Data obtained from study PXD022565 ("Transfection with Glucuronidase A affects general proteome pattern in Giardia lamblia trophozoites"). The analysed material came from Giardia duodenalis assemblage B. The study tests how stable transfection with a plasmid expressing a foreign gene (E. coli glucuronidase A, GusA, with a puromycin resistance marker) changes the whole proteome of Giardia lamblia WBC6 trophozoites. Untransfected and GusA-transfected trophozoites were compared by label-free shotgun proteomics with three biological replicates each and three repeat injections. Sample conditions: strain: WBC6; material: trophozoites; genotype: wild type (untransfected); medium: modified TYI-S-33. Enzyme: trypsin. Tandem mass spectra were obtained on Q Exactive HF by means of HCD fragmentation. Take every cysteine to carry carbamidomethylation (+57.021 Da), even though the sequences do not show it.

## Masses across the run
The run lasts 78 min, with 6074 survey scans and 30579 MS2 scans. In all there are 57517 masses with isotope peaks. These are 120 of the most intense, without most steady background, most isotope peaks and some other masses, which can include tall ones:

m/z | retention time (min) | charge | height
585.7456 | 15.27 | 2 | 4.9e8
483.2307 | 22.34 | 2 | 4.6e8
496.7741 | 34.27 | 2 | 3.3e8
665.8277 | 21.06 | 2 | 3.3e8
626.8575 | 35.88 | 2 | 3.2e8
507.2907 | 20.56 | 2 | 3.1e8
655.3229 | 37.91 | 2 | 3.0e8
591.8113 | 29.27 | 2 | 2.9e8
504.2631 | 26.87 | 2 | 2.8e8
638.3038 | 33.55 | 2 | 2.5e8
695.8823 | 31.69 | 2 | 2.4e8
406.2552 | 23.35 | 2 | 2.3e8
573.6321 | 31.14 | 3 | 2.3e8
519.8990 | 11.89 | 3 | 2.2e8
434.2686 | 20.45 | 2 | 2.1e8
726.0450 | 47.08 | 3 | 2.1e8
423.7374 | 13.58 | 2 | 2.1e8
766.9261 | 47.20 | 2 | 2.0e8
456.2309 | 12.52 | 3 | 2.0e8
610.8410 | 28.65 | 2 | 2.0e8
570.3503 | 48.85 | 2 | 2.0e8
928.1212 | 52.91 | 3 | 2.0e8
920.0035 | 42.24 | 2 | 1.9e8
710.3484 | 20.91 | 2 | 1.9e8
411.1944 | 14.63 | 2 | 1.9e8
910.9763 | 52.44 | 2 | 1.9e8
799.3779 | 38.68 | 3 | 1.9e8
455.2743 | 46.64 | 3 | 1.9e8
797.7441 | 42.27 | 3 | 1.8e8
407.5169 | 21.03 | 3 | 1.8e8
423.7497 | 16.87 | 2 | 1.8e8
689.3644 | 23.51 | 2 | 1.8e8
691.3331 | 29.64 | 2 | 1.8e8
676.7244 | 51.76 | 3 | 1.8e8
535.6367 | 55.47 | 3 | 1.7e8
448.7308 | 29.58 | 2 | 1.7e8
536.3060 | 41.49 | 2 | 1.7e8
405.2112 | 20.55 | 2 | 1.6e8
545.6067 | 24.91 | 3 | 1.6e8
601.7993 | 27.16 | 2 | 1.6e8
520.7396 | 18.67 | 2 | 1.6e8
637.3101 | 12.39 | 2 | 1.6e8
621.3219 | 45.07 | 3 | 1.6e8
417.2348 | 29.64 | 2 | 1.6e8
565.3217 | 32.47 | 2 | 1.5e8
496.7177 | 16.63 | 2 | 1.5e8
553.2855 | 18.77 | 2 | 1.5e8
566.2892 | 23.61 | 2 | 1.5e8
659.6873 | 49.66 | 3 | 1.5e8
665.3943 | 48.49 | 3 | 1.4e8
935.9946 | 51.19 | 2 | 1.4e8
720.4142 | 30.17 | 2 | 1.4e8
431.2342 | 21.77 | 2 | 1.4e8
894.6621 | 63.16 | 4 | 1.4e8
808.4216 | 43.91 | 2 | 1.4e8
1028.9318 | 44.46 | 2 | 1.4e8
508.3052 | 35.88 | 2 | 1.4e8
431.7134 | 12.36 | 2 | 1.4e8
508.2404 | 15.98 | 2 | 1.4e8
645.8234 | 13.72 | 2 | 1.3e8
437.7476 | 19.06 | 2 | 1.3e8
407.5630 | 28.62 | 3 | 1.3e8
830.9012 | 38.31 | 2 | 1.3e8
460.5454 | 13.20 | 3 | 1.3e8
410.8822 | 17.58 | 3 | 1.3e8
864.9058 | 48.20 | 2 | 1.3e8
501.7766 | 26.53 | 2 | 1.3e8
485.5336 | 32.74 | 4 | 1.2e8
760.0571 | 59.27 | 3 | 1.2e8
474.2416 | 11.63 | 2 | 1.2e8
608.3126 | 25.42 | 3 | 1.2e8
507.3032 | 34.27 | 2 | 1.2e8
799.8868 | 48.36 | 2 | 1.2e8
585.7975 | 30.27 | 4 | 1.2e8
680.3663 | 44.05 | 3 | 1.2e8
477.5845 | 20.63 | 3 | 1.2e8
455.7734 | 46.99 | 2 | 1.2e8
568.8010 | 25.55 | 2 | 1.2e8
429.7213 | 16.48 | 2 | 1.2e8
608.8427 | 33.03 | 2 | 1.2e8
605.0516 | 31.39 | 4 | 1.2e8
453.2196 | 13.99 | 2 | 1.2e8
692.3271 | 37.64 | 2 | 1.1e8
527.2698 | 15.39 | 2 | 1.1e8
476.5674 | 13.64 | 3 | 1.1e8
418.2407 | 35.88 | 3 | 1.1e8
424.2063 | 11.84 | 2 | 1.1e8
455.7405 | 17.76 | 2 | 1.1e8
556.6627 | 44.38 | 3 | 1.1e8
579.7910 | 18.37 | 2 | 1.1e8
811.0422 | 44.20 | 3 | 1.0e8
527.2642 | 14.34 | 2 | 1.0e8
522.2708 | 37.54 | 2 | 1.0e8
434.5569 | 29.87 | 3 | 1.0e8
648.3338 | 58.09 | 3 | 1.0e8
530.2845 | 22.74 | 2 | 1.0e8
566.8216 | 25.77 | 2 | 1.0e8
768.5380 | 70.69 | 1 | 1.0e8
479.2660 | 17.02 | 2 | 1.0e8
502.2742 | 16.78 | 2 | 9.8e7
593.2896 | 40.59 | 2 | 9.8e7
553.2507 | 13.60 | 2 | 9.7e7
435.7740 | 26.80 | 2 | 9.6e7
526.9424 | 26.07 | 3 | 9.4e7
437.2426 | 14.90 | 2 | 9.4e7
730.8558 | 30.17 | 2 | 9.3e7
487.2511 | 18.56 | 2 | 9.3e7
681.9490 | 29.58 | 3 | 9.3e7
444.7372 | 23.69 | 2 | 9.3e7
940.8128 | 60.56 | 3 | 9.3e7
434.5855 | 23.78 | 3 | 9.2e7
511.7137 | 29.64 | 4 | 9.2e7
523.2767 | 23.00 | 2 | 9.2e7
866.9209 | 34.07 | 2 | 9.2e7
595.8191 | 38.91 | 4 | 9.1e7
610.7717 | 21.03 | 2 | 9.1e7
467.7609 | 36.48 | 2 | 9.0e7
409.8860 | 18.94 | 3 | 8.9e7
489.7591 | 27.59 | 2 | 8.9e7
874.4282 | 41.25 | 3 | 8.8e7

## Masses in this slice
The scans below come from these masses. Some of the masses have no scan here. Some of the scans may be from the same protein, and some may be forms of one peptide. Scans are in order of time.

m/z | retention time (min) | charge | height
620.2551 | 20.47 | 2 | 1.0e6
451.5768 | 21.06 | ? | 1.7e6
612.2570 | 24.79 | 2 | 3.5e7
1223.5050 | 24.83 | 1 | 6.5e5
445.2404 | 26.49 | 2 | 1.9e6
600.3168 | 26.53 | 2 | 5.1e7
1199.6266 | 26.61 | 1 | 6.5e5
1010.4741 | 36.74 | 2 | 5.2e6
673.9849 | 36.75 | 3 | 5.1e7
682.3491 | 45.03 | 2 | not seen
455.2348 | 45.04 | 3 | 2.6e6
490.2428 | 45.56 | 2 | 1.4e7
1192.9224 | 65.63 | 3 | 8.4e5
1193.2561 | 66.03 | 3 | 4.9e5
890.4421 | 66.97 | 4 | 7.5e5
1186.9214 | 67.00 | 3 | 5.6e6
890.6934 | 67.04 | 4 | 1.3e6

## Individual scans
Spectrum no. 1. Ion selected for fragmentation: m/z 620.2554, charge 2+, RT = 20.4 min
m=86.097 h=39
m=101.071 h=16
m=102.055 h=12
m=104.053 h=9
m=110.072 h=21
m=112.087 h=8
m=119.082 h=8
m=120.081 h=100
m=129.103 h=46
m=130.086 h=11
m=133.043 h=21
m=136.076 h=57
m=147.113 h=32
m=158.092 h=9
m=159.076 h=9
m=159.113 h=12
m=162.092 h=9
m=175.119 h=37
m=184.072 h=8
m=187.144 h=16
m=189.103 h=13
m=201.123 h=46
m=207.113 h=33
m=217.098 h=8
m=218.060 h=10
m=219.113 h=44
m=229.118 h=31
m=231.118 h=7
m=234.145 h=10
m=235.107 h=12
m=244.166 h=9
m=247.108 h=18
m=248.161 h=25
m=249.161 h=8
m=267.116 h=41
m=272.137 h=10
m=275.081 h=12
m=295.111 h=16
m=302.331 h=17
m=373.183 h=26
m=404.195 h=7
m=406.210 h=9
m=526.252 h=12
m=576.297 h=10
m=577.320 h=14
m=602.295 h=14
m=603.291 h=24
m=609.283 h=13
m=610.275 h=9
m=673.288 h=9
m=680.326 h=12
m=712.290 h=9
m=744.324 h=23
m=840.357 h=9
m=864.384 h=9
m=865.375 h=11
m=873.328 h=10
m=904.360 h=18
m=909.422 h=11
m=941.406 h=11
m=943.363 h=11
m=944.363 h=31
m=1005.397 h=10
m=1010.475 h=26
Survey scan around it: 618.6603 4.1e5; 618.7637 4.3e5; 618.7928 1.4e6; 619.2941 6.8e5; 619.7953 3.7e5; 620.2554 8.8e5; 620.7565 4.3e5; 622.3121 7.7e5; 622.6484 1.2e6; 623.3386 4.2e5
Annotated peaks: 120.081 -> Imm-F | 136.076 -> Imm-Y | 129.103 -> y1-18 | 207.113 -> a2 | 147.113 -> y1 | 248.161 -> y2 | 744.324 -> y6 | 133.043 -> Imm-C(cam) | 904.360 -> y7 | 235.107 -> b2 | 680.326 -> y6-64 | 526.252 -> y4 | 941.406 -> y8-64 | 130.086 -> y1-17 | 1005.397 -> y8 | 104.053 -> Imm-M | 673.288 -> y5 | 840.357 -> y7-64 | 217.098 -> b2-18
Peptide call: FSTCAM[+15.9949]YDTK
How sure: firm, 99%
Also possible: -

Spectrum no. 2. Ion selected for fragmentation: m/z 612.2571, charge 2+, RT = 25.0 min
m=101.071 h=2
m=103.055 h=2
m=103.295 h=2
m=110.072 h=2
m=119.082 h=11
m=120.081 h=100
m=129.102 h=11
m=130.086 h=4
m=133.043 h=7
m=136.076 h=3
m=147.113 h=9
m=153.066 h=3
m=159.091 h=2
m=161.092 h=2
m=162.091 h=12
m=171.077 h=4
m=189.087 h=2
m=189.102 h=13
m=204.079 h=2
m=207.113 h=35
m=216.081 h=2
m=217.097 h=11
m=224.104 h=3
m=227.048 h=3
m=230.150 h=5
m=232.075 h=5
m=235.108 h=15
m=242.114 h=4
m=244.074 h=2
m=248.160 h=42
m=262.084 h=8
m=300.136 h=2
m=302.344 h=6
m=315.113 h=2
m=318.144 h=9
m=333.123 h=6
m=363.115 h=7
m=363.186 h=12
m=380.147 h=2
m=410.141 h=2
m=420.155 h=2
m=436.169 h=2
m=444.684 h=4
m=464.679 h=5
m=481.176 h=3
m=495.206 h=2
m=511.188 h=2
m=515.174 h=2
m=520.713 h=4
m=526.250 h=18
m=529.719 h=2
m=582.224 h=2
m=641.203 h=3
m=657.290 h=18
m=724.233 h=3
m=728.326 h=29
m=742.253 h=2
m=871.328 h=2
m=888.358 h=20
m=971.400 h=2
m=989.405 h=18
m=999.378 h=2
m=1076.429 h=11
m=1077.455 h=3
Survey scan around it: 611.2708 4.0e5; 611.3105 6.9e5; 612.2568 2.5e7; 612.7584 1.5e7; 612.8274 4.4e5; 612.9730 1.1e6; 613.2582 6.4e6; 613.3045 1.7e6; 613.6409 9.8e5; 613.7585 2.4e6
Compared with scan 1, this peptide measures about 16.00 Da lighter. Recurring here: scan 1's b2, y1, y2 and y4. Moved by the same mass: that scan's y5 to 657.290, y6 to 728.326, y7 to 888.358, y8 to 989.405.
Annotated peaks: 120.081 -> Imm-F | 248.160 -> y2 | 207.113 -> a2 | 728.326 -> y6 | 888.358 -> y7 | 989.405 -> y8 | 526.250 -> y4 | 657.290 -> y5 | 235.108 -> b2 | 363.186 -> y3 | 217.097 -> b2-18 | 1076.429 -> y9 | 129.102 -> y1-18 | 147.113 -> y1 | 318.144 -> b3-18 | 262.084 -> int(TC) | 363.115 -> int(CAM) | 133.043 -> Imm-C(cam) | 333.123 -> int(TCA) | 232.075 -> int(CA) | 230.150 -> y2-18 | 444.684 -> y7^2 | 130.086 -> y1-17 | 171.077 -> int(ST-18) | 136.076 -> Imm-Y | 481.176 -> int(AMYD) | 871.328 -> y7-17 | 420.155 -> int(STCA) | 204.079 -> int(CA-28) | 315.113 -> int(TCA-18) | 436.169 -> y7-17^2 | 529.719 -> y9-18^2 | 380.147 -> int(YDT) | 244.074 -> int(TC-18) | 189.087 -> int(ST) | 495.206 -> y8^2 | 410.141 -> int(MYD) | 971.400 -> y8-18 | 161.092 -> int(ST-28) | 511.188 -> int(MYDT)
Peptide call: FSTCAMYDTK
How sure: firm, 99%
Also possible: -

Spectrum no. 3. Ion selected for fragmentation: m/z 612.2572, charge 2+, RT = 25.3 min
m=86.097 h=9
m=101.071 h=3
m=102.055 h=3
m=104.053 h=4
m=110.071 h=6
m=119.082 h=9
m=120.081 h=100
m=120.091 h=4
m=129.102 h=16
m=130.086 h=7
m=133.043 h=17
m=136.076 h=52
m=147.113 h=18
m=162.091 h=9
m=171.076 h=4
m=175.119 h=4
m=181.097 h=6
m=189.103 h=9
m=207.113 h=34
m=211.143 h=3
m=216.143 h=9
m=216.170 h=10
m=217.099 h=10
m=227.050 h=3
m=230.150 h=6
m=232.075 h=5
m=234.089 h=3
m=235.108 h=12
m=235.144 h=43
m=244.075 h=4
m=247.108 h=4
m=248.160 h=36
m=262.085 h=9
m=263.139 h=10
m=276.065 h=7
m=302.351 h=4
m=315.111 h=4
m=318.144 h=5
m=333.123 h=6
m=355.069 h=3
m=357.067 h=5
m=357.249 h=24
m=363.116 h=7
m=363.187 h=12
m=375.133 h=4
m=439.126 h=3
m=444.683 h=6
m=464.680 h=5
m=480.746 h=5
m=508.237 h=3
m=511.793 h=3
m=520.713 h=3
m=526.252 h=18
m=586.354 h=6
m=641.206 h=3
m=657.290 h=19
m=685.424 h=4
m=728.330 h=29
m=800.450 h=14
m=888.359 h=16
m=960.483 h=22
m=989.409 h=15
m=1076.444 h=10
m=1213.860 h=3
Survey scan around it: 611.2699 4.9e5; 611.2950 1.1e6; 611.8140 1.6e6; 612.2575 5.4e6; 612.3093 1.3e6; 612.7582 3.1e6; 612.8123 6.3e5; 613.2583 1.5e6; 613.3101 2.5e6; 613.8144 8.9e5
The same precursor as scan 2 and at about the same time. The peaks in common include that scan's y3, y4, y5, y6, y7, y7^2, y8 and y9.
Annotated peaks: 120.081 -> Imm-F | 136.076 -> Imm-Y | 248.160 -> y2 | 207.113 -> a2 | 728.330 -> y6 | 657.290 -> y5 | 526.252 -> y4 | 147.113 -> y1 | 133.043 -> Imm-C(cam) | 129.102 -> y1-18 | 888.359 -> y7 | 989.409 -> y8 | 235.108 -> b2 | 363.187 -> y3 | 1076.444 -> y9 | 217.099 -> b2-18 | 262.085 -> int(TC) | 363.116 -> int(CAM) | 130.086 -> y1-17 | 230.150 -> y2-18 | 333.123 -> int(TCA) | 444.683 -> y7^2 | 318.144 -> b3-18 | 232.075 -> int(CA) | 104.053 -> Imm-M | 244.075 -> int(TC-18) | 315.111 -> int(TCA-18) | 234.089 -> int(TC-28) | 508.237 -> y4-18
Peptide call: FSTCAMYDTK
How sure: firm, 99%
Also possible: -

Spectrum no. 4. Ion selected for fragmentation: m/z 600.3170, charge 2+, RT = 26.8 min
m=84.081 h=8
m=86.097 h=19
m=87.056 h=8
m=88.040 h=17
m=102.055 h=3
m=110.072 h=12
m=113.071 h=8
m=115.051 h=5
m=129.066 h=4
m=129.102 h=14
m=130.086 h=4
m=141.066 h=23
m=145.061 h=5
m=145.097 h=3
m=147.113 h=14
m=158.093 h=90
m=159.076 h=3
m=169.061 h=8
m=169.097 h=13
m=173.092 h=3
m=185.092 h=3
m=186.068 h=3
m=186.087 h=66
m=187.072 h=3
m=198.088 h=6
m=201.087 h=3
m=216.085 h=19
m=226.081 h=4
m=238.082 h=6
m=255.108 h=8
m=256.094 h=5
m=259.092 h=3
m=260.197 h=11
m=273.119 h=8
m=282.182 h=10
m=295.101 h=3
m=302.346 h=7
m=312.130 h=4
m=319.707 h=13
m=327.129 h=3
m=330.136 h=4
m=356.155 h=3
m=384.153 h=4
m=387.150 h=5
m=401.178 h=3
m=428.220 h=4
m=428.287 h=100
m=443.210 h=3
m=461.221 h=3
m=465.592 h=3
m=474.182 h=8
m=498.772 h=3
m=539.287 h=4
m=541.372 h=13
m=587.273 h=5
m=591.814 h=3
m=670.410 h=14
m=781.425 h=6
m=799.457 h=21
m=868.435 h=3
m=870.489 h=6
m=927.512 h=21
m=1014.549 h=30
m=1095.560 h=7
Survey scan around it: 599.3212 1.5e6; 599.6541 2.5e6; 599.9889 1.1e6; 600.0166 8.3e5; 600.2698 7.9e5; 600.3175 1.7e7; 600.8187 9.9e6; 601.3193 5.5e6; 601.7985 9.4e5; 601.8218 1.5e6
Annotated peaks: 428.287 -> y4 | 158.093 -> a2 | 186.087 -> b2 | 1014.549 -> y10 | 141.066 -> int(AS-18) | 927.512 -> y9 | 799.457 -> y7 | 86.097 -> Imm-L/I | 147.113 -> y1 | 670.410 -> y6 | 129.102 -> y1-18 | 169.097 -> int(PA) | 541.372 -> y5 | 260.197 -> y2 | 282.182 -> int(IPA) | 273.119 -> b3 | 87.056 -> a1 | 255.108 -> b3-18 | 169.061 -> b2-17 | 84.081 -> Imm-K-17 | 870.489 -> y8 | 145.061 -> int(SG) | 387.150 -> int(GAEE) | 256.094 -> b3-17 | 330.136 -> b4 | 384.153 -> b5-17 | 130.086 -> y1-17 | 312.130 -> b4-18 | 129.066 -> int(GA) | 173.092 -> int(AE-28) | 401.178 -> b5 | 498.772 -> y10-18^2 | 201.087 -> int(AE) | 259.092 -> int(EE) | 159.076 -> int(AS) | 102.055 -> Imm-E
Peptide call: NASGAEEIPAIK
How sure: firm, 99%
Also possible: -

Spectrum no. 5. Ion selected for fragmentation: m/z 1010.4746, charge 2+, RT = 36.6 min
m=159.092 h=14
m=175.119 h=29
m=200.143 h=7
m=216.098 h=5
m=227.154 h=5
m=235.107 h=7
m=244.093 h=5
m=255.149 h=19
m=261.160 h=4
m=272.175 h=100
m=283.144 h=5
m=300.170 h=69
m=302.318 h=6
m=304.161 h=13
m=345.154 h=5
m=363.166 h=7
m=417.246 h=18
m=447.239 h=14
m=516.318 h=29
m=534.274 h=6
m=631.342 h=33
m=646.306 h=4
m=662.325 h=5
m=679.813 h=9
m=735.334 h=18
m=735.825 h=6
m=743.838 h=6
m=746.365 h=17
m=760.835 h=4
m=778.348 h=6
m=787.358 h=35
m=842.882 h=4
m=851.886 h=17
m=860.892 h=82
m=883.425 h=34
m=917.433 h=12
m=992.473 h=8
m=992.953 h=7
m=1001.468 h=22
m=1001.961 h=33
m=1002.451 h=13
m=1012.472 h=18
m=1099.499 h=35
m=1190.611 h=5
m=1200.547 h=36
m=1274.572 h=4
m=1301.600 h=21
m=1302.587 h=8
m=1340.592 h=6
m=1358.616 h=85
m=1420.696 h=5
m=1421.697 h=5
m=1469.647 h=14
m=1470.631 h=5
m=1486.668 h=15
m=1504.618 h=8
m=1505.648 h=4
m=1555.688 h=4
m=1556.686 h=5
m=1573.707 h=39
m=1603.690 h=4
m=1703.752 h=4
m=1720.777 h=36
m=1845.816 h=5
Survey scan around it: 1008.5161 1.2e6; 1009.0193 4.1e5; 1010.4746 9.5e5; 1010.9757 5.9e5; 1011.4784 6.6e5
Annotated peaks: 272.175 -> a2 | 1358.616 -> y12 | 860.892 -> y15^2 | 300.170 -> b2 | 1573.707 -> y14 | 1720.777 -> y15 | 1200.547 -> y10 | 787.358 -> y14^2 | 1099.499 -> y9 | 883.425 -> y7 | 631.342 -> y5 | 1001.961 -> p-17^2 | 516.318 -> y4 | 175.119 -> y1 | 1001.468 -> p-18^2 | 1301.600 -> y11 | 417.246 -> y3 | 735.334 -> y13-17^2 | 1012.472 -> y8 | 746.365 -> y6 | 851.886 -> y15-18^2 | 1486.668 -> y13 | 447.239 -> b3 | 1469.647 -> y13-17 | 159.092 -> Imm-W | 304.161 -> y2 | 917.433 -> y16^2 | 679.813 -> y12^2 | 1504.618 -> b13 | 235.107 -> int(FS) | 363.166 -> int(FSQ) | 743.838 -> y13^2 | 1340.592 -> y12-18 | 778.348 -> y14-18^2 | 534.274 -> b4 | 216.098 -> int(SQ) | 345.154 -> int(FSQ-18) | 1845.816 -> b16 | 1556.686 -> y14-17 | 662.325 -> b5 | 1703.752 -> y15-17 | 1603.690 -> b14 | 1274.572 -> b11 | 1555.688 -> y14-18 | 261.160 -> int(IF)
Peptide call: WIFSQGTTSEHDDVIER
How sure: firm, 99%
Also possible: -

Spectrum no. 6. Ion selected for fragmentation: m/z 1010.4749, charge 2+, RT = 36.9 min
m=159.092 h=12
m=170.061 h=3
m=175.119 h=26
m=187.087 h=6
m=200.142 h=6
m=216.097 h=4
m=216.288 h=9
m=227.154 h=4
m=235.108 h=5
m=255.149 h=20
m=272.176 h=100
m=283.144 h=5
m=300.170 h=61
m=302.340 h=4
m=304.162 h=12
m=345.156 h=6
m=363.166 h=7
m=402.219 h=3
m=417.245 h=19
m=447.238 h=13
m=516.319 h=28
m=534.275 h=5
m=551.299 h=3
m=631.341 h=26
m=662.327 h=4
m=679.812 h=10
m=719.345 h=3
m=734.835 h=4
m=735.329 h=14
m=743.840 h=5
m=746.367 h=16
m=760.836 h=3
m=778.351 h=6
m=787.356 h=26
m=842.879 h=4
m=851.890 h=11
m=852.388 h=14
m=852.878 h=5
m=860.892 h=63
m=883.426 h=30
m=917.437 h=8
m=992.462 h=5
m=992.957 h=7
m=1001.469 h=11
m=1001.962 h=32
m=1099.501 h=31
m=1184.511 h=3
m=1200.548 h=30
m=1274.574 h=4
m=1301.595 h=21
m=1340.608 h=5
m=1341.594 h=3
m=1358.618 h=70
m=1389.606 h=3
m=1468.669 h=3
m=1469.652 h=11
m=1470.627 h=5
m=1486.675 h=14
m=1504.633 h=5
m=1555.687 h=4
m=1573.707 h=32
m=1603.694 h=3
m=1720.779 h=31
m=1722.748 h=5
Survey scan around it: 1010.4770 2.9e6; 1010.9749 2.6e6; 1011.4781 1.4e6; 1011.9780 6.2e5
The same precursor as scan 5 and at about the same time. Recurring here: that scan's y12^2, y13, y13^2, y14, y14^2, y15, y15^2 and y16^2.
Annotated peaks: 272.176 -> a2 | 1358.618 -> y12 | 860.892 -> y15^2 | 300.170 -> b2 | 1001.962 -> p-17^2 | 1573.707 -> y14 | 1720.779 -> y15 | 1099.501 -> y9 | 1200.548 -> y10 | 883.426 -> y7 | 516.319 -> y4 | 631.341 -> y5 | 787.356 -> y14^2 | 175.119 -> y1 | 1301.595 -> y11 | 417.245 -> y3 | 746.367 -> y6 | 1486.675 -> y13 | 852.388 -> y15-18^2 M+1 | 735.329 -> y13-17^2 | 447.238 -> b3 | 304.162 -> y2 | 159.092 -> Imm-W | 1001.469 -> p-18^2 | 1469.652 -> y13-17 | 851.890 -> y15-18^2 | 679.812 -> y12^2 | 917.437 -> y16^2 | 363.166 -> int(FSQ) | 778.351 -> y14-18^2 | 345.156 -> int(FSQ-18) | 235.108 -> int(FS) | 743.840 -> y13^2 | 1340.608 -> y12-18 | 534.275 -> b4 | 1504.633 -> b13 | 662.327 -> b5 | 1555.687 -> y14-18 | 734.835 -> y13-18^2 | 1274.574 -> b11 | 216.097 -> int(SQ) | 1603.694 -> b14 | 719.345 -> b6 | 1389.606 -> b12 | 1341.594 -> y12-17 | 1468.669 -> y13-18
Peptide call: WIFSQGTTSEHDDVIER
How sure: firm, 99%
Also possible: -

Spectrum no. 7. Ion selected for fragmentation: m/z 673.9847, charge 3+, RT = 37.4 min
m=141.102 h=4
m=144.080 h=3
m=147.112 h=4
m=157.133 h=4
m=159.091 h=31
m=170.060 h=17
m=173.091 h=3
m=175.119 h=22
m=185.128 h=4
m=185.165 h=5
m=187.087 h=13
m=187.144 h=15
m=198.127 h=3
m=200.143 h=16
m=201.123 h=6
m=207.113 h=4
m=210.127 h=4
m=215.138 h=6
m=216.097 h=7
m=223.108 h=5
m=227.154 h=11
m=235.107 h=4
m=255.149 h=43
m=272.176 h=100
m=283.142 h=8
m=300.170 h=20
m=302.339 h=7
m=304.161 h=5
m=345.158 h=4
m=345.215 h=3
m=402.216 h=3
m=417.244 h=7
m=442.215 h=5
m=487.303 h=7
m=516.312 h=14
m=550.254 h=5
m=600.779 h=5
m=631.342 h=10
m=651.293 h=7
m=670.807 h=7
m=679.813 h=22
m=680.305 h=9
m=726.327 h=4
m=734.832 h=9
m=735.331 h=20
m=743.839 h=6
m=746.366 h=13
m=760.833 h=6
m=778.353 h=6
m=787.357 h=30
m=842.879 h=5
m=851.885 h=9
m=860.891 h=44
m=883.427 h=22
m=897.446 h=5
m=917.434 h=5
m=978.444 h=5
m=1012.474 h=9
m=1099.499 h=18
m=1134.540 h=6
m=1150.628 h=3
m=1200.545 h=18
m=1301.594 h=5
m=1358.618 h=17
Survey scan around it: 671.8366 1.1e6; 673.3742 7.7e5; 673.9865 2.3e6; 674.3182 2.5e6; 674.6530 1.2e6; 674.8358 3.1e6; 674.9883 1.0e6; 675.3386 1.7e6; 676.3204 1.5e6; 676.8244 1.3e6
The same neutral mass as scan 5, at another charge. The peaks in common include scan 5's y10, y11, y12, y12^2, y13^2, y14^2, y15^2 and y16^2.
Annotated peaks: 272.176 -> a2 | 860.891 -> y15^2 | 159.091 -> Imm-W | 787.357 -> y14^2 | 175.119 -> y1 | 679.813 -> y12^2 | 883.427 -> y7 | 300.170 -> b2 | 735.331 -> y13-17^2 | 1200.545 -> y10 | 1099.499 -> y9 | 1358.618 -> y12 | 516.312 -> y4 | 746.366 -> y6 | 631.342 -> y5 | 734.832 -> y13-18^2 | 1012.474 -> y8 | 851.885 -> y15-18^2 | 417.244 -> y3 | 216.097 -> int(SQ) | 670.807 -> y12-18^2 | 743.839 -> y13^2 | 778.353 -> y14-18^2 | 600.779 -> y10^2 | 304.161 -> y2 | 550.254 -> y9^2 | 917.434 -> y16^2 | 1301.594 -> y11 | 442.215 -> y7^2 | 207.113 -> int(FS-28) | 235.107 -> int(FS)
Peptide call: WIFSQGTTSEHDDVIER
How sure: firm, 99%
Also possible: -

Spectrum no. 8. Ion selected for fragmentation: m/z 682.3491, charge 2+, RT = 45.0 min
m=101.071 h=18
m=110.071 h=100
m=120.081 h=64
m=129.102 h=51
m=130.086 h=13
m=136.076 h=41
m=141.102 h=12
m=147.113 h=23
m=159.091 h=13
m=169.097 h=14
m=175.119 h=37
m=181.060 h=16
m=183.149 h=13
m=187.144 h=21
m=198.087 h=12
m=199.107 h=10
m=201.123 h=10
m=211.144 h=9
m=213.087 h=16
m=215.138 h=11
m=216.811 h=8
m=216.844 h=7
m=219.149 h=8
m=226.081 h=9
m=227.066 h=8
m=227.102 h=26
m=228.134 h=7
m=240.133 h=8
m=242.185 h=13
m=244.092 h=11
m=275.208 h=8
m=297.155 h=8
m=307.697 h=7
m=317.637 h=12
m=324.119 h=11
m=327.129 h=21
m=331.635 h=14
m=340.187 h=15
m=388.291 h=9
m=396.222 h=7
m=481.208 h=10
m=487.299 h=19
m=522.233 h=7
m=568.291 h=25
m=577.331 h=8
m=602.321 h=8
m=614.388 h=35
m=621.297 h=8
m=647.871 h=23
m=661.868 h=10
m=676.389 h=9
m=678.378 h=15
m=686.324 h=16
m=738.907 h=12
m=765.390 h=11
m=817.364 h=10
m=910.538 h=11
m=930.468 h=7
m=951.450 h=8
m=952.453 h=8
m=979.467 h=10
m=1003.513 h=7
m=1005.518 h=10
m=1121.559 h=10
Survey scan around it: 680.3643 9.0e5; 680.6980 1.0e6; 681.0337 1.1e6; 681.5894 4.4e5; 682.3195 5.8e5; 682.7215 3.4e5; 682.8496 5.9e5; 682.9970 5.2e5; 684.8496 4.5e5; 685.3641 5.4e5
Annotated peaks: 120.081 -> Imm-F | 175.119 -> y1 | 568.291 -> y8^2 | 686.324 -> b5 | 678.378 -> y5 | 159.091 -> Imm-W | 979.467 -> y7 | 201.123 -> a2 | 1003.513 -> b8
Peptide call: LDRWDGFLWR
How sure: firm, 99%
Also possible: -

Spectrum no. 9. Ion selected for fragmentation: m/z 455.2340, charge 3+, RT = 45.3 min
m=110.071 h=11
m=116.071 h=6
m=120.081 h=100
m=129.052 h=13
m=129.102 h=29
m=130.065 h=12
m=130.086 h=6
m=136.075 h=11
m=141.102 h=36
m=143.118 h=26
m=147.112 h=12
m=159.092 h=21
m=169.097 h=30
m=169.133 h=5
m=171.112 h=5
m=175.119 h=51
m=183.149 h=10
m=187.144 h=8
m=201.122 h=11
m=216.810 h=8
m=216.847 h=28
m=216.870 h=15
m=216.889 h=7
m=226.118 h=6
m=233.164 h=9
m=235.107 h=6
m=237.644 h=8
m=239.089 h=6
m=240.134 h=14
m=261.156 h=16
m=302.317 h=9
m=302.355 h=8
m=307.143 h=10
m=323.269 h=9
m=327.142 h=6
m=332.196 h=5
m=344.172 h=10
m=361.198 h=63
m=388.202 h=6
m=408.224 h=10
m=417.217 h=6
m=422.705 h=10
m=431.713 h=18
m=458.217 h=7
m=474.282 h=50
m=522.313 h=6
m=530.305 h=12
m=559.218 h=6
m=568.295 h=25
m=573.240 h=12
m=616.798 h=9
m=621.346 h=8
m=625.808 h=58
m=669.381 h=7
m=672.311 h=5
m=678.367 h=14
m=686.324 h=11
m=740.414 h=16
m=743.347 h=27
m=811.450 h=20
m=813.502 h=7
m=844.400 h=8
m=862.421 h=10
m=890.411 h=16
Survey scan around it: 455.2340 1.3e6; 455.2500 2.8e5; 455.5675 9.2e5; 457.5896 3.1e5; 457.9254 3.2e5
The same neutral mass as scan 8, at another charge and at about the same time. Shared peaks include scan 8's b5, y1, y5 and y8^2.
Annotated peaks: 120.081 -> Imm-F | 361.198 -> y2 | 625.808 -> y9^2 | 175.119 -> y1 | 474.282 -> y3 | 743.347 -> b6 | 568.295 -> y8^2 | 159.092 -> Imm-W | 890.411 -> b7 | 678.367 -> y5 | 573.240 -> int(DRWD) | 686.324 -> b5 | 201.122 -> a2 | 344.172 -> y2-17 | 862.421 -> a7 | 616.798 -> y9-18^2 | 621.346 -> y4 | 237.644 -> y3^2 | 458.217 -> int(DRW) | 388.202 -> y6-18^2
Peptide call: LDRWDGFLWR
How sure: firm, 99%
Also possible: -

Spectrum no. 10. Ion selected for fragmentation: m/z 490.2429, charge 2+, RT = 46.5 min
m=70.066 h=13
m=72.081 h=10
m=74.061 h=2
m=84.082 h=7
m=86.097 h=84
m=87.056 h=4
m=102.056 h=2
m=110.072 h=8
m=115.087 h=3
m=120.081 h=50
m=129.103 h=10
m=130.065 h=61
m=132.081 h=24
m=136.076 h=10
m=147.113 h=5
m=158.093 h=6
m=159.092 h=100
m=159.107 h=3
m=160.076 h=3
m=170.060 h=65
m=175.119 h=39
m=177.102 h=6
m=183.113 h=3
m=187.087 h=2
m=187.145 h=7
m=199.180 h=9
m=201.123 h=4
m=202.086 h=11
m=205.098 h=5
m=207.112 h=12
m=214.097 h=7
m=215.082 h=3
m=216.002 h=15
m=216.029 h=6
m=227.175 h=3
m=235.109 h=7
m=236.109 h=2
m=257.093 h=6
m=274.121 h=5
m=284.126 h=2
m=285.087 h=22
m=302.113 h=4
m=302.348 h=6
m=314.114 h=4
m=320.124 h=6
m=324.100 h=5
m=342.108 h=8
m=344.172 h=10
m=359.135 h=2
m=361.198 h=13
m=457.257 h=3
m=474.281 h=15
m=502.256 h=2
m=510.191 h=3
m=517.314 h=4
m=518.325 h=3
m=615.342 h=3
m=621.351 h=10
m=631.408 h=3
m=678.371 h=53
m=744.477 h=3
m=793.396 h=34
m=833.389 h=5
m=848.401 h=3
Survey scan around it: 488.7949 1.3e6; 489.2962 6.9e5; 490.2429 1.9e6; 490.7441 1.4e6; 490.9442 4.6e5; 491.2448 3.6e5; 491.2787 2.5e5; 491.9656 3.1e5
Compared with scan 9, this peptide measures about 384.21 Da lighter. The peaks in common include scan 9's y1, y2, y3, y4 and y5. Shifted by that mass: scan 9's b5 to 302.113 (b2 here), b6 to 359.135 (b3 here).
Annotated peaks: 159.092 -> Imm-W | 86.097 -> Imm-L/I | 678.371 -> y5 | 120.081 -> Imm-F | 175.119 -> y1 | 793.396 -> y6 | 474.281 -> y3 | 361.198 -> y2 | 621.351 -> y4 | 344.172 -> y2-17 | 320.124 -> int(DGF) | 158.093 -> y1-17 | 177.102 -> int(GF-28) | 205.098 -> int(GF) | 274.121 -> a2 | 302.113 -> b2 | 457.257 -> y3-17 | 359.135 -> b3
Peptide call: WDGFLWR
How sure: firm, 99%
Also possible: -

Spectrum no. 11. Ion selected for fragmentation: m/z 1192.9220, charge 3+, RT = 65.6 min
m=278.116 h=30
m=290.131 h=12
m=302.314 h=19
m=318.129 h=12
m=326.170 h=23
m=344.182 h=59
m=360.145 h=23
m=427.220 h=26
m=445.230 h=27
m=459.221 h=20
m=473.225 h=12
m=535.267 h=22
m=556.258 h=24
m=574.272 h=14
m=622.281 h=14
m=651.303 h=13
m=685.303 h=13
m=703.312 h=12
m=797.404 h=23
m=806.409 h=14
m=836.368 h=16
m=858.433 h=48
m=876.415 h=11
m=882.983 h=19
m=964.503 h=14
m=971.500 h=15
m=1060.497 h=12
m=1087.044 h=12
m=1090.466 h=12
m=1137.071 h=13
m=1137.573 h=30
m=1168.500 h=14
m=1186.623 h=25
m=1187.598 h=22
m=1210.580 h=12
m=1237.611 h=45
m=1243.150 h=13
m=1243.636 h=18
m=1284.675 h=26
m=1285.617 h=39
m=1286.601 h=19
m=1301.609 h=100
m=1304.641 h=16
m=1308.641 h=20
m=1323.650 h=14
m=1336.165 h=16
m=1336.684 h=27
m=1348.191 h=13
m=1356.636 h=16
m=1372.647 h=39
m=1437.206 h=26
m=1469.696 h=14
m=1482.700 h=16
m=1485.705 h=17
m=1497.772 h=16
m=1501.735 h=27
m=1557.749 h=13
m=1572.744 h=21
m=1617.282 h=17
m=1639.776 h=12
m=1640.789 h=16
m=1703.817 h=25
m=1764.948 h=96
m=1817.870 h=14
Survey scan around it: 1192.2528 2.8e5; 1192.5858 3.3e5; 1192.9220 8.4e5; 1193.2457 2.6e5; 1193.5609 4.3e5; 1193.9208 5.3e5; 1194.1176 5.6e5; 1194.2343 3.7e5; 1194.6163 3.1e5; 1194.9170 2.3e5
Annotated peaks: 1301.609 -> y11 | 344.182 -> b3 | 1237.611 -> y11-64 | 1372.647 -> y12 | 1137.573 -> y20^2 M+1 | 445.230 -> b4 | 427.220 -> b4-18 | 1186.623 -> y21^2 | 1703.817 -> y15 | 556.258 -> b5-18 | 326.170 -> b3-18 | 535.267 -> y4 | 1572.744 -> y14 | 1308.641 -> y12-64 | 1485.705 -> y13 | 1336.165 -> y24^2 | 574.272 -> b5 | 806.409 -> y7 | 685.303 -> b6-18 | 651.303 -> y11^2 | 1243.150 -> y22^2 | 1137.071 -> y20^2 | 703.312 -> b6 | 1090.466 -> b10 | 473.225 -> int(ELTE)
Peptide call: TELTEENSGEIVTLELIMSLAPNHM[+15.9949]SAICTVR isolated at M+2
How sure: fair, 80%
Also possible: TELTEEN[+0.9840]SGEIVTLELIMSLAPNHM[+15.9949]SAICTVR isolated at M+1 (speculative, 10%)
A deamidated peptide is hard to tell from a heavier isotope of the unmodified one.

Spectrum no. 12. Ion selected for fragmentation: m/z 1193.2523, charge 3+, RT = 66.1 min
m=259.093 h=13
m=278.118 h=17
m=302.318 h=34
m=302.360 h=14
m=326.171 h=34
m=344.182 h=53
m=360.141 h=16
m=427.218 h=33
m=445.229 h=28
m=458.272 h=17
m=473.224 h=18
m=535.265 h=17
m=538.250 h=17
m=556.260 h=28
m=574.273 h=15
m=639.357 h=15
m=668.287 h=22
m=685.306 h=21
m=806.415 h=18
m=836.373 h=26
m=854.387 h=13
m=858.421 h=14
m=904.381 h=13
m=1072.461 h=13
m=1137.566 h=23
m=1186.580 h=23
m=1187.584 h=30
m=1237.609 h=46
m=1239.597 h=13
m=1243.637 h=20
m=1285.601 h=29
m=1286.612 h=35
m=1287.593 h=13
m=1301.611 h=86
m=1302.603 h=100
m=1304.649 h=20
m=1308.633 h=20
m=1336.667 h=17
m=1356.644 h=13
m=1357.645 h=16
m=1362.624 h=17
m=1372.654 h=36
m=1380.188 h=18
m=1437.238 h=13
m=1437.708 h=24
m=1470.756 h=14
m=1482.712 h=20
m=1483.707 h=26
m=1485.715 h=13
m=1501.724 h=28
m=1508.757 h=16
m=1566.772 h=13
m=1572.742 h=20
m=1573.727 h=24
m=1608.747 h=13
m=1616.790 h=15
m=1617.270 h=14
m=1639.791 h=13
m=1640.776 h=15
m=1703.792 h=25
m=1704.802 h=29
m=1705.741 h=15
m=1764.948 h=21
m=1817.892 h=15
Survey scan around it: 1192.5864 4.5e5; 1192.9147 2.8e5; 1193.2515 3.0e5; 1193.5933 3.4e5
Annotated peaks: 1302.603 -> b12 | 344.182 -> b3 | 1286.612 -> b12-17 M+1 | 326.171 -> b3-18 | 427.218 -> b4-18 | 1285.601 -> b12-17 | 1704.802 -> y15 | 556.260 -> b5-18 | 1501.724 -> y27^2 | 445.229 -> b4 | 1573.727 -> y14 | 1186.580 -> p-18^3 | 1137.566 -> y20^2 | 685.306 -> b6-18 | 1243.637 -> y22^2 | 806.415 -> y7 | 1380.188 -> y25^2 | 473.224 -> int(ELTE) | 535.265 -> y4 | 1336.667 -> y24^2 | 360.141 -> int(TEE) | 574.273 -> b5 | 1640.776 -> y15-64 | 1616.790 -> y29^2 | 1817.892 -> y16 | 259.093 -> int(EE) | 904.381 -> b8 | 1072.461 -> b10-18 | 1437.238 -> y26^2
Peptide call: TELTEENSGEIVTLELIMSLAPN[+0.9840]HM[+15.9949]SAICTVR isolated at M+2
How sure: good, 85%
Also possible: -

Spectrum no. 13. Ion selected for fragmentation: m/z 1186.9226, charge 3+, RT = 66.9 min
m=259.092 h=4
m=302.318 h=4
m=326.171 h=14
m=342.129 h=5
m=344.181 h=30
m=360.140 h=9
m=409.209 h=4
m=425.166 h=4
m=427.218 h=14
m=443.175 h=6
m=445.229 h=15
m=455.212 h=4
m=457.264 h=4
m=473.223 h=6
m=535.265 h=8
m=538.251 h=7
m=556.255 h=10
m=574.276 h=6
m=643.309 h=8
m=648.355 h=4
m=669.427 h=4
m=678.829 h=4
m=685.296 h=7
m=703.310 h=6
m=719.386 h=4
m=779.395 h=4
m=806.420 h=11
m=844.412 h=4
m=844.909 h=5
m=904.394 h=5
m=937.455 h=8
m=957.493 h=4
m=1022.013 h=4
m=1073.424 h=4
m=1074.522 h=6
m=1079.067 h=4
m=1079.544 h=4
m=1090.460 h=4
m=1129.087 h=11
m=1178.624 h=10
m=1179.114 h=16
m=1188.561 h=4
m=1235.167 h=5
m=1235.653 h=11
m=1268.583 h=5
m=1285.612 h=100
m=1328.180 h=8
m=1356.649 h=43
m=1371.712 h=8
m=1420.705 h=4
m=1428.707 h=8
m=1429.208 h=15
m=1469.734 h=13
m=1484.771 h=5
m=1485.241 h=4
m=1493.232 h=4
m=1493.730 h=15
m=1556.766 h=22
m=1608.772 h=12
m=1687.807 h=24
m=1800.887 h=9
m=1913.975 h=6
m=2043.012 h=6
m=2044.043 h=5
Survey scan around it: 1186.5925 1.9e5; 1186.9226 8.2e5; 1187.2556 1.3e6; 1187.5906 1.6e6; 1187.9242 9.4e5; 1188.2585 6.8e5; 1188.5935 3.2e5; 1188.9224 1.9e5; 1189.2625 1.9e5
Annotated peaks: 1285.612 -> y11 | 1356.649 -> y12 | 344.181 -> b3 | 1687.807 -> y15 | 1556.766 -> y14 | 1429.208 -> y26^2 M+1 | 445.229 -> b4 | 427.218 -> b4-18 | 326.171 -> b3-18 | 1469.734 -> y13 | 806.420 -> y7 | 1129.087 -> y20^2 | 556.255 -> b5-18 | 1178.624 -> y21^2 | 360.140 -> int(TEE) | 1800.887 -> y16 | 1328.180 -> y24^2 | 937.455 -> y8 | 643.309 -> y11^2 | 1428.707 -> y26^2 | 535.265 -> y4 | 1371.712 -> y25^2 | 685.296 -> b6-18 | 1074.522 -> y9 | 1913.975 -> y17 | 473.223 -> int(ELTE) | 574.276 -> b5 | 703.310 -> b6 | 2043.012 -> y18 | 1235.167 -> y22^2 | 844.909 -> y15^2 M+1 | 1268.583 -> y11-17 | 904.394 -> b8 | 342.129 -> int(TEE-18) | 678.829 -> y12^2 | 259.092 -> int(EE) | 719.386 -> y6 | 1022.013 -> y18^2 | 1493.232 -> y27^2 | 844.412 -> y15^2 | 1420.705 -> b26^2 | 957.493 -> y17^2 | 1073.424 -> b10-17 | 1090.460 -> b10 | 648.355 -> y5 | 1188.561 -> y10 | 457.264 -> int(TLEL)
Peptide call: TELTEENSGEIVTLELIMSLAPNHMSAICTVR
How sure: firm, 99%
Also possible: -

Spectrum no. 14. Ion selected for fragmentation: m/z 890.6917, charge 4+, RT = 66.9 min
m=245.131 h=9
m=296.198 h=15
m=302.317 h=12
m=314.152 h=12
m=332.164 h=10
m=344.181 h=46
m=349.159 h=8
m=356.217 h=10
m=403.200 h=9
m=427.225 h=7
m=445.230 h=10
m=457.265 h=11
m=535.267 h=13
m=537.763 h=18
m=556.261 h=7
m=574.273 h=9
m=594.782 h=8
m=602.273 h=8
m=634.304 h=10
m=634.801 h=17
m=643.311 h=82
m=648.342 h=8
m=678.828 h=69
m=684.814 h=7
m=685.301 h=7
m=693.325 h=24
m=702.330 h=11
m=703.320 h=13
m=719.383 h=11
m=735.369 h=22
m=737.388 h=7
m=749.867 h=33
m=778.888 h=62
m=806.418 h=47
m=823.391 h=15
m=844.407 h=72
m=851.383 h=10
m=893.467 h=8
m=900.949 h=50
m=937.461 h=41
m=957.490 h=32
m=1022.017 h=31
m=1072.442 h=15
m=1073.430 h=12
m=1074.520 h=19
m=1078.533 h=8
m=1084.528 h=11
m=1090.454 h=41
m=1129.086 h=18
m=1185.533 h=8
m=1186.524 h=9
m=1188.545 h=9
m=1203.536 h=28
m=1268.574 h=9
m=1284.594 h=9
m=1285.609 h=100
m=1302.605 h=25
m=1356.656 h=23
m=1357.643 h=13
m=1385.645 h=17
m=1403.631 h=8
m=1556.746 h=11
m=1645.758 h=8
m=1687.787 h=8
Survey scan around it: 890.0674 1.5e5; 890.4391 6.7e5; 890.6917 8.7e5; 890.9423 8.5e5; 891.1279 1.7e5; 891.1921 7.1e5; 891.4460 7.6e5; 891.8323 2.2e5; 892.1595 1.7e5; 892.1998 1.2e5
Annotated peaks: 1285.609 -> y11 | 643.311 -> y11^2 | 844.407 -> y15^2 | 678.828 -> y12^2 | 778.888 -> y14^2 | 900.949 -> y16^2 | 806.418 -> y7 | 344.181 -> b3 | 937.461 -> y8 | 1090.454 -> b10 | 957.490 -> y17^2 | 1022.017 -> y18^2 | 1203.536 -> b11 | 1302.605 -> b12 | 1356.656 -> y12 | 735.369 -> y13^2 | 1074.520 -> y9 | 537.763 -> y9^2 | 1129.086 -> y20^2 | 1385.645 -> b13-18 | 634.801 -> y11-17^2 | 1072.442 -> b10-18 | 535.267 -> y4 | 703.320 -> b6 | 314.152 -> int(IMS-18) | 1073.430 -> b10-17 | 719.383 -> y6 | 457.265 -> int(TLEL) | 1556.746 -> y14 | 445.230 -> b4 | 356.217 -> int(LEL) | 634.304 -> y11-18^2 | 332.164 -> int(IMS) | 1284.594 -> b12-18 | 574.273 -> b5 | 245.131 -> int(IM) | 1268.574 -> y11-17 | 403.200 -> int(MSLA) | 1186.524 -> b11-17 | 1188.545 -> y10 | 1645.758 -> b15 | 648.342 -> y5 | 349.159 -> int(PNH) | 1185.533 -> b11-18 | 594.782 -> y10^2 | 1687.787 -> y15 | 1403.631 -> b13 | 556.261 -> b5-18 | 685.301 -> b6-18 | 427.225 -> b4-18
Peptide call: TELTEENSGEIVTLELIMSLAPNHMSAICTVR isolated at M+1
How sure: firm, 99%
Also possible: -

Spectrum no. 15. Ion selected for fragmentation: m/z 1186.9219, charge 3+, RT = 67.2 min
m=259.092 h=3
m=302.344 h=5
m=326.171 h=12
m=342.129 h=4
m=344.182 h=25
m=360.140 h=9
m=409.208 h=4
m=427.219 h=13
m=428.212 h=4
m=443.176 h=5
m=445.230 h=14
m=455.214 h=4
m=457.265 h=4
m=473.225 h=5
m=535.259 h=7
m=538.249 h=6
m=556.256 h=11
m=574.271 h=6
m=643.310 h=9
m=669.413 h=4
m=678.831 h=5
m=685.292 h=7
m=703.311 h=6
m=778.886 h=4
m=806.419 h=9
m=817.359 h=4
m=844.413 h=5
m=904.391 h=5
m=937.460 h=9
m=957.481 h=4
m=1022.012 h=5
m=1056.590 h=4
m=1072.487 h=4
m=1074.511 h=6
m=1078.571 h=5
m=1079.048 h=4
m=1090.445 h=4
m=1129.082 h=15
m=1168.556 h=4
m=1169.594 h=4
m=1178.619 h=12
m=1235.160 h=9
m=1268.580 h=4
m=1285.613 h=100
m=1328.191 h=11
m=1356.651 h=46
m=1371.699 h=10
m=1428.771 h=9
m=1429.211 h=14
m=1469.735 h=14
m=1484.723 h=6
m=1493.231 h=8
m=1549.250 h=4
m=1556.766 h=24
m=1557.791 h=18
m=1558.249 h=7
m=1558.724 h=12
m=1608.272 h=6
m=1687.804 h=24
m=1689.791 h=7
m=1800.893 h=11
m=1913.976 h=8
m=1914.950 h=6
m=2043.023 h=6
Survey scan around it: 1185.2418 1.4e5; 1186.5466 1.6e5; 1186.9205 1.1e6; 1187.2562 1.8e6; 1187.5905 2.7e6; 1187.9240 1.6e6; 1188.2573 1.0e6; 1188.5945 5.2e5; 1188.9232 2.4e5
Same precursor as scan 13 and at about the same time. Recurring here: that scan's y18, y18^2, y20^2, y21^2, y22^2, y24^2, y25^2 and y27^2.
Annotated peaks: 1285.613 -> y11 | 1356.651 -> y12 | 344.182 -> b3 | 1687.804 -> y15 | 1556.766 -> y14 | 1129.082 -> y20^2 | 445.230 -> b4 | 1469.735 -> y13 | 427.219 -> b4-18 | 1178.619 -> y21^2 | 326.171 -> b3-18 | 1328.191 -> y24^2 | 556.256 -> b5-18 | 1800.893 -> y16 | 1371.699 -> y25^2 | 937.460 -> y8 | 643.310 -> y11^2 | 806.419 -> y7 | 1235.160 -> y22^2 | 360.140 -> int(TEE) | 1493.231 -> y27^2 | 1913.976 -> y17 | 535.259 -> y4 | 2043.023 -> y18 | 1074.511 -> y9 | 574.271 -> b5 | 1484.723 -> y27-17^2 | 703.311 -> b6 | 1608.272 -> y29^2 | 1022.012 -> y18^2 | 904.391 -> b8 | 844.413 -> y15^2 | 473.225 -> int(ELTE) | 678.831 -> y12^2 | 457.265 -> int(TLEL) | 342.129 -> int(TEE-18) | 1549.250 -> y28-17^2 | 1268.580 -> y11-17 | 1169.594 -> y21-18^2 | 1090.445 -> b10 | 957.481 -> y17^2 | 778.886 -> y14^2 | 817.359 -> b7 | 259.092 -> int(EE)
Peptide call: TELTEENSGEIVTLELIMSLAPNHMSAICTVR
How sure: firm, 99%
Also possible: -

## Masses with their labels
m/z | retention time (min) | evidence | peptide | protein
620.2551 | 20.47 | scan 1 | FSTCAM[+15.9949]YDTK | GTA-1/SAM domain protein (A0A132P0J8)
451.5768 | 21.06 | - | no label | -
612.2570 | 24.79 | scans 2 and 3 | FSTCAMYDTK | GTA-1/SAM domain protein (A0A132P0J8)
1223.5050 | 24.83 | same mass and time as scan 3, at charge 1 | FSTCAMYDTK | GTA-1/SAM domain protein (A0A132P0J8)
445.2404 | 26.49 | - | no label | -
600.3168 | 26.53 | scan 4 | NASGAEEIPAIK | GTA-1/SAM domain protein (A0A132P0J8)
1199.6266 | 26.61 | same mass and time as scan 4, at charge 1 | NASGAEEIPAIK | GTA-1/SAM domain protein (A0A132P0J8)
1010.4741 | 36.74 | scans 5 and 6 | WIFSQGTTSEHDDVIER | GTA-1/SAM domain protein (A0A132P0J8)
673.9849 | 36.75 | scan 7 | WIFSQGTTSEHDDVIER | GTA-1/SAM domain protein (A0A132P0J8)
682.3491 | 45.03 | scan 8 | LDRWDGFLWR | GTA-1/SAM domain protein (A0A132P0J8)
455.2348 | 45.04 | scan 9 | LDRWDGFLWR | GTA-1/SAM domain protein (A0A132P0J8)
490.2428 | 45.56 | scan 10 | WDGFLWR | GTA-1/SAM domain protein (A0A132P0J8)
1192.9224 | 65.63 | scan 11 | TELTEENSGEIVTLELIMSLAPNHM[+15.9949]SAICTVR isolated at M+2 (uncertain) | GTA-1/SAM domain protein (A0A132P0J8)
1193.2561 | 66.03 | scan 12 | TELTEENSGEIVTLELIMSLAPN[+0.9840]HM[+15.9949]SAICTVR isolated at M+2 | GTA-1/SAM domain protein (A0A132P0J8)
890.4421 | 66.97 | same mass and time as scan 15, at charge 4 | TELTEENSGEIVTLELIMSLAPNHMSAICTVR | GTA-1/SAM domain protein (A0A132P0J8)
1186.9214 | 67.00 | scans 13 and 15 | TELTEENSGEIVTLELIMSLAPNHMSAICTVR | GTA-1/SAM domain protein (A0A132P0J8)
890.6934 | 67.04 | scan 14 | TELTEENSGEIVTLELIMSLAPNHMSAICTVR isolated at M+1 | GTA-1/SAM domain protein (A0A132P0J8)

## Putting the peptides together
- Scans 1, 2, 3, 4, 5, 6, 7, 8, 9, 10, 11, 12, 13, 14 and 15: 6 peptides of GTA-1/SAM domain protein (QR46_0135, A0A132P0J8). These scans cover residues 78-131 and 134-160 of its 182 residues.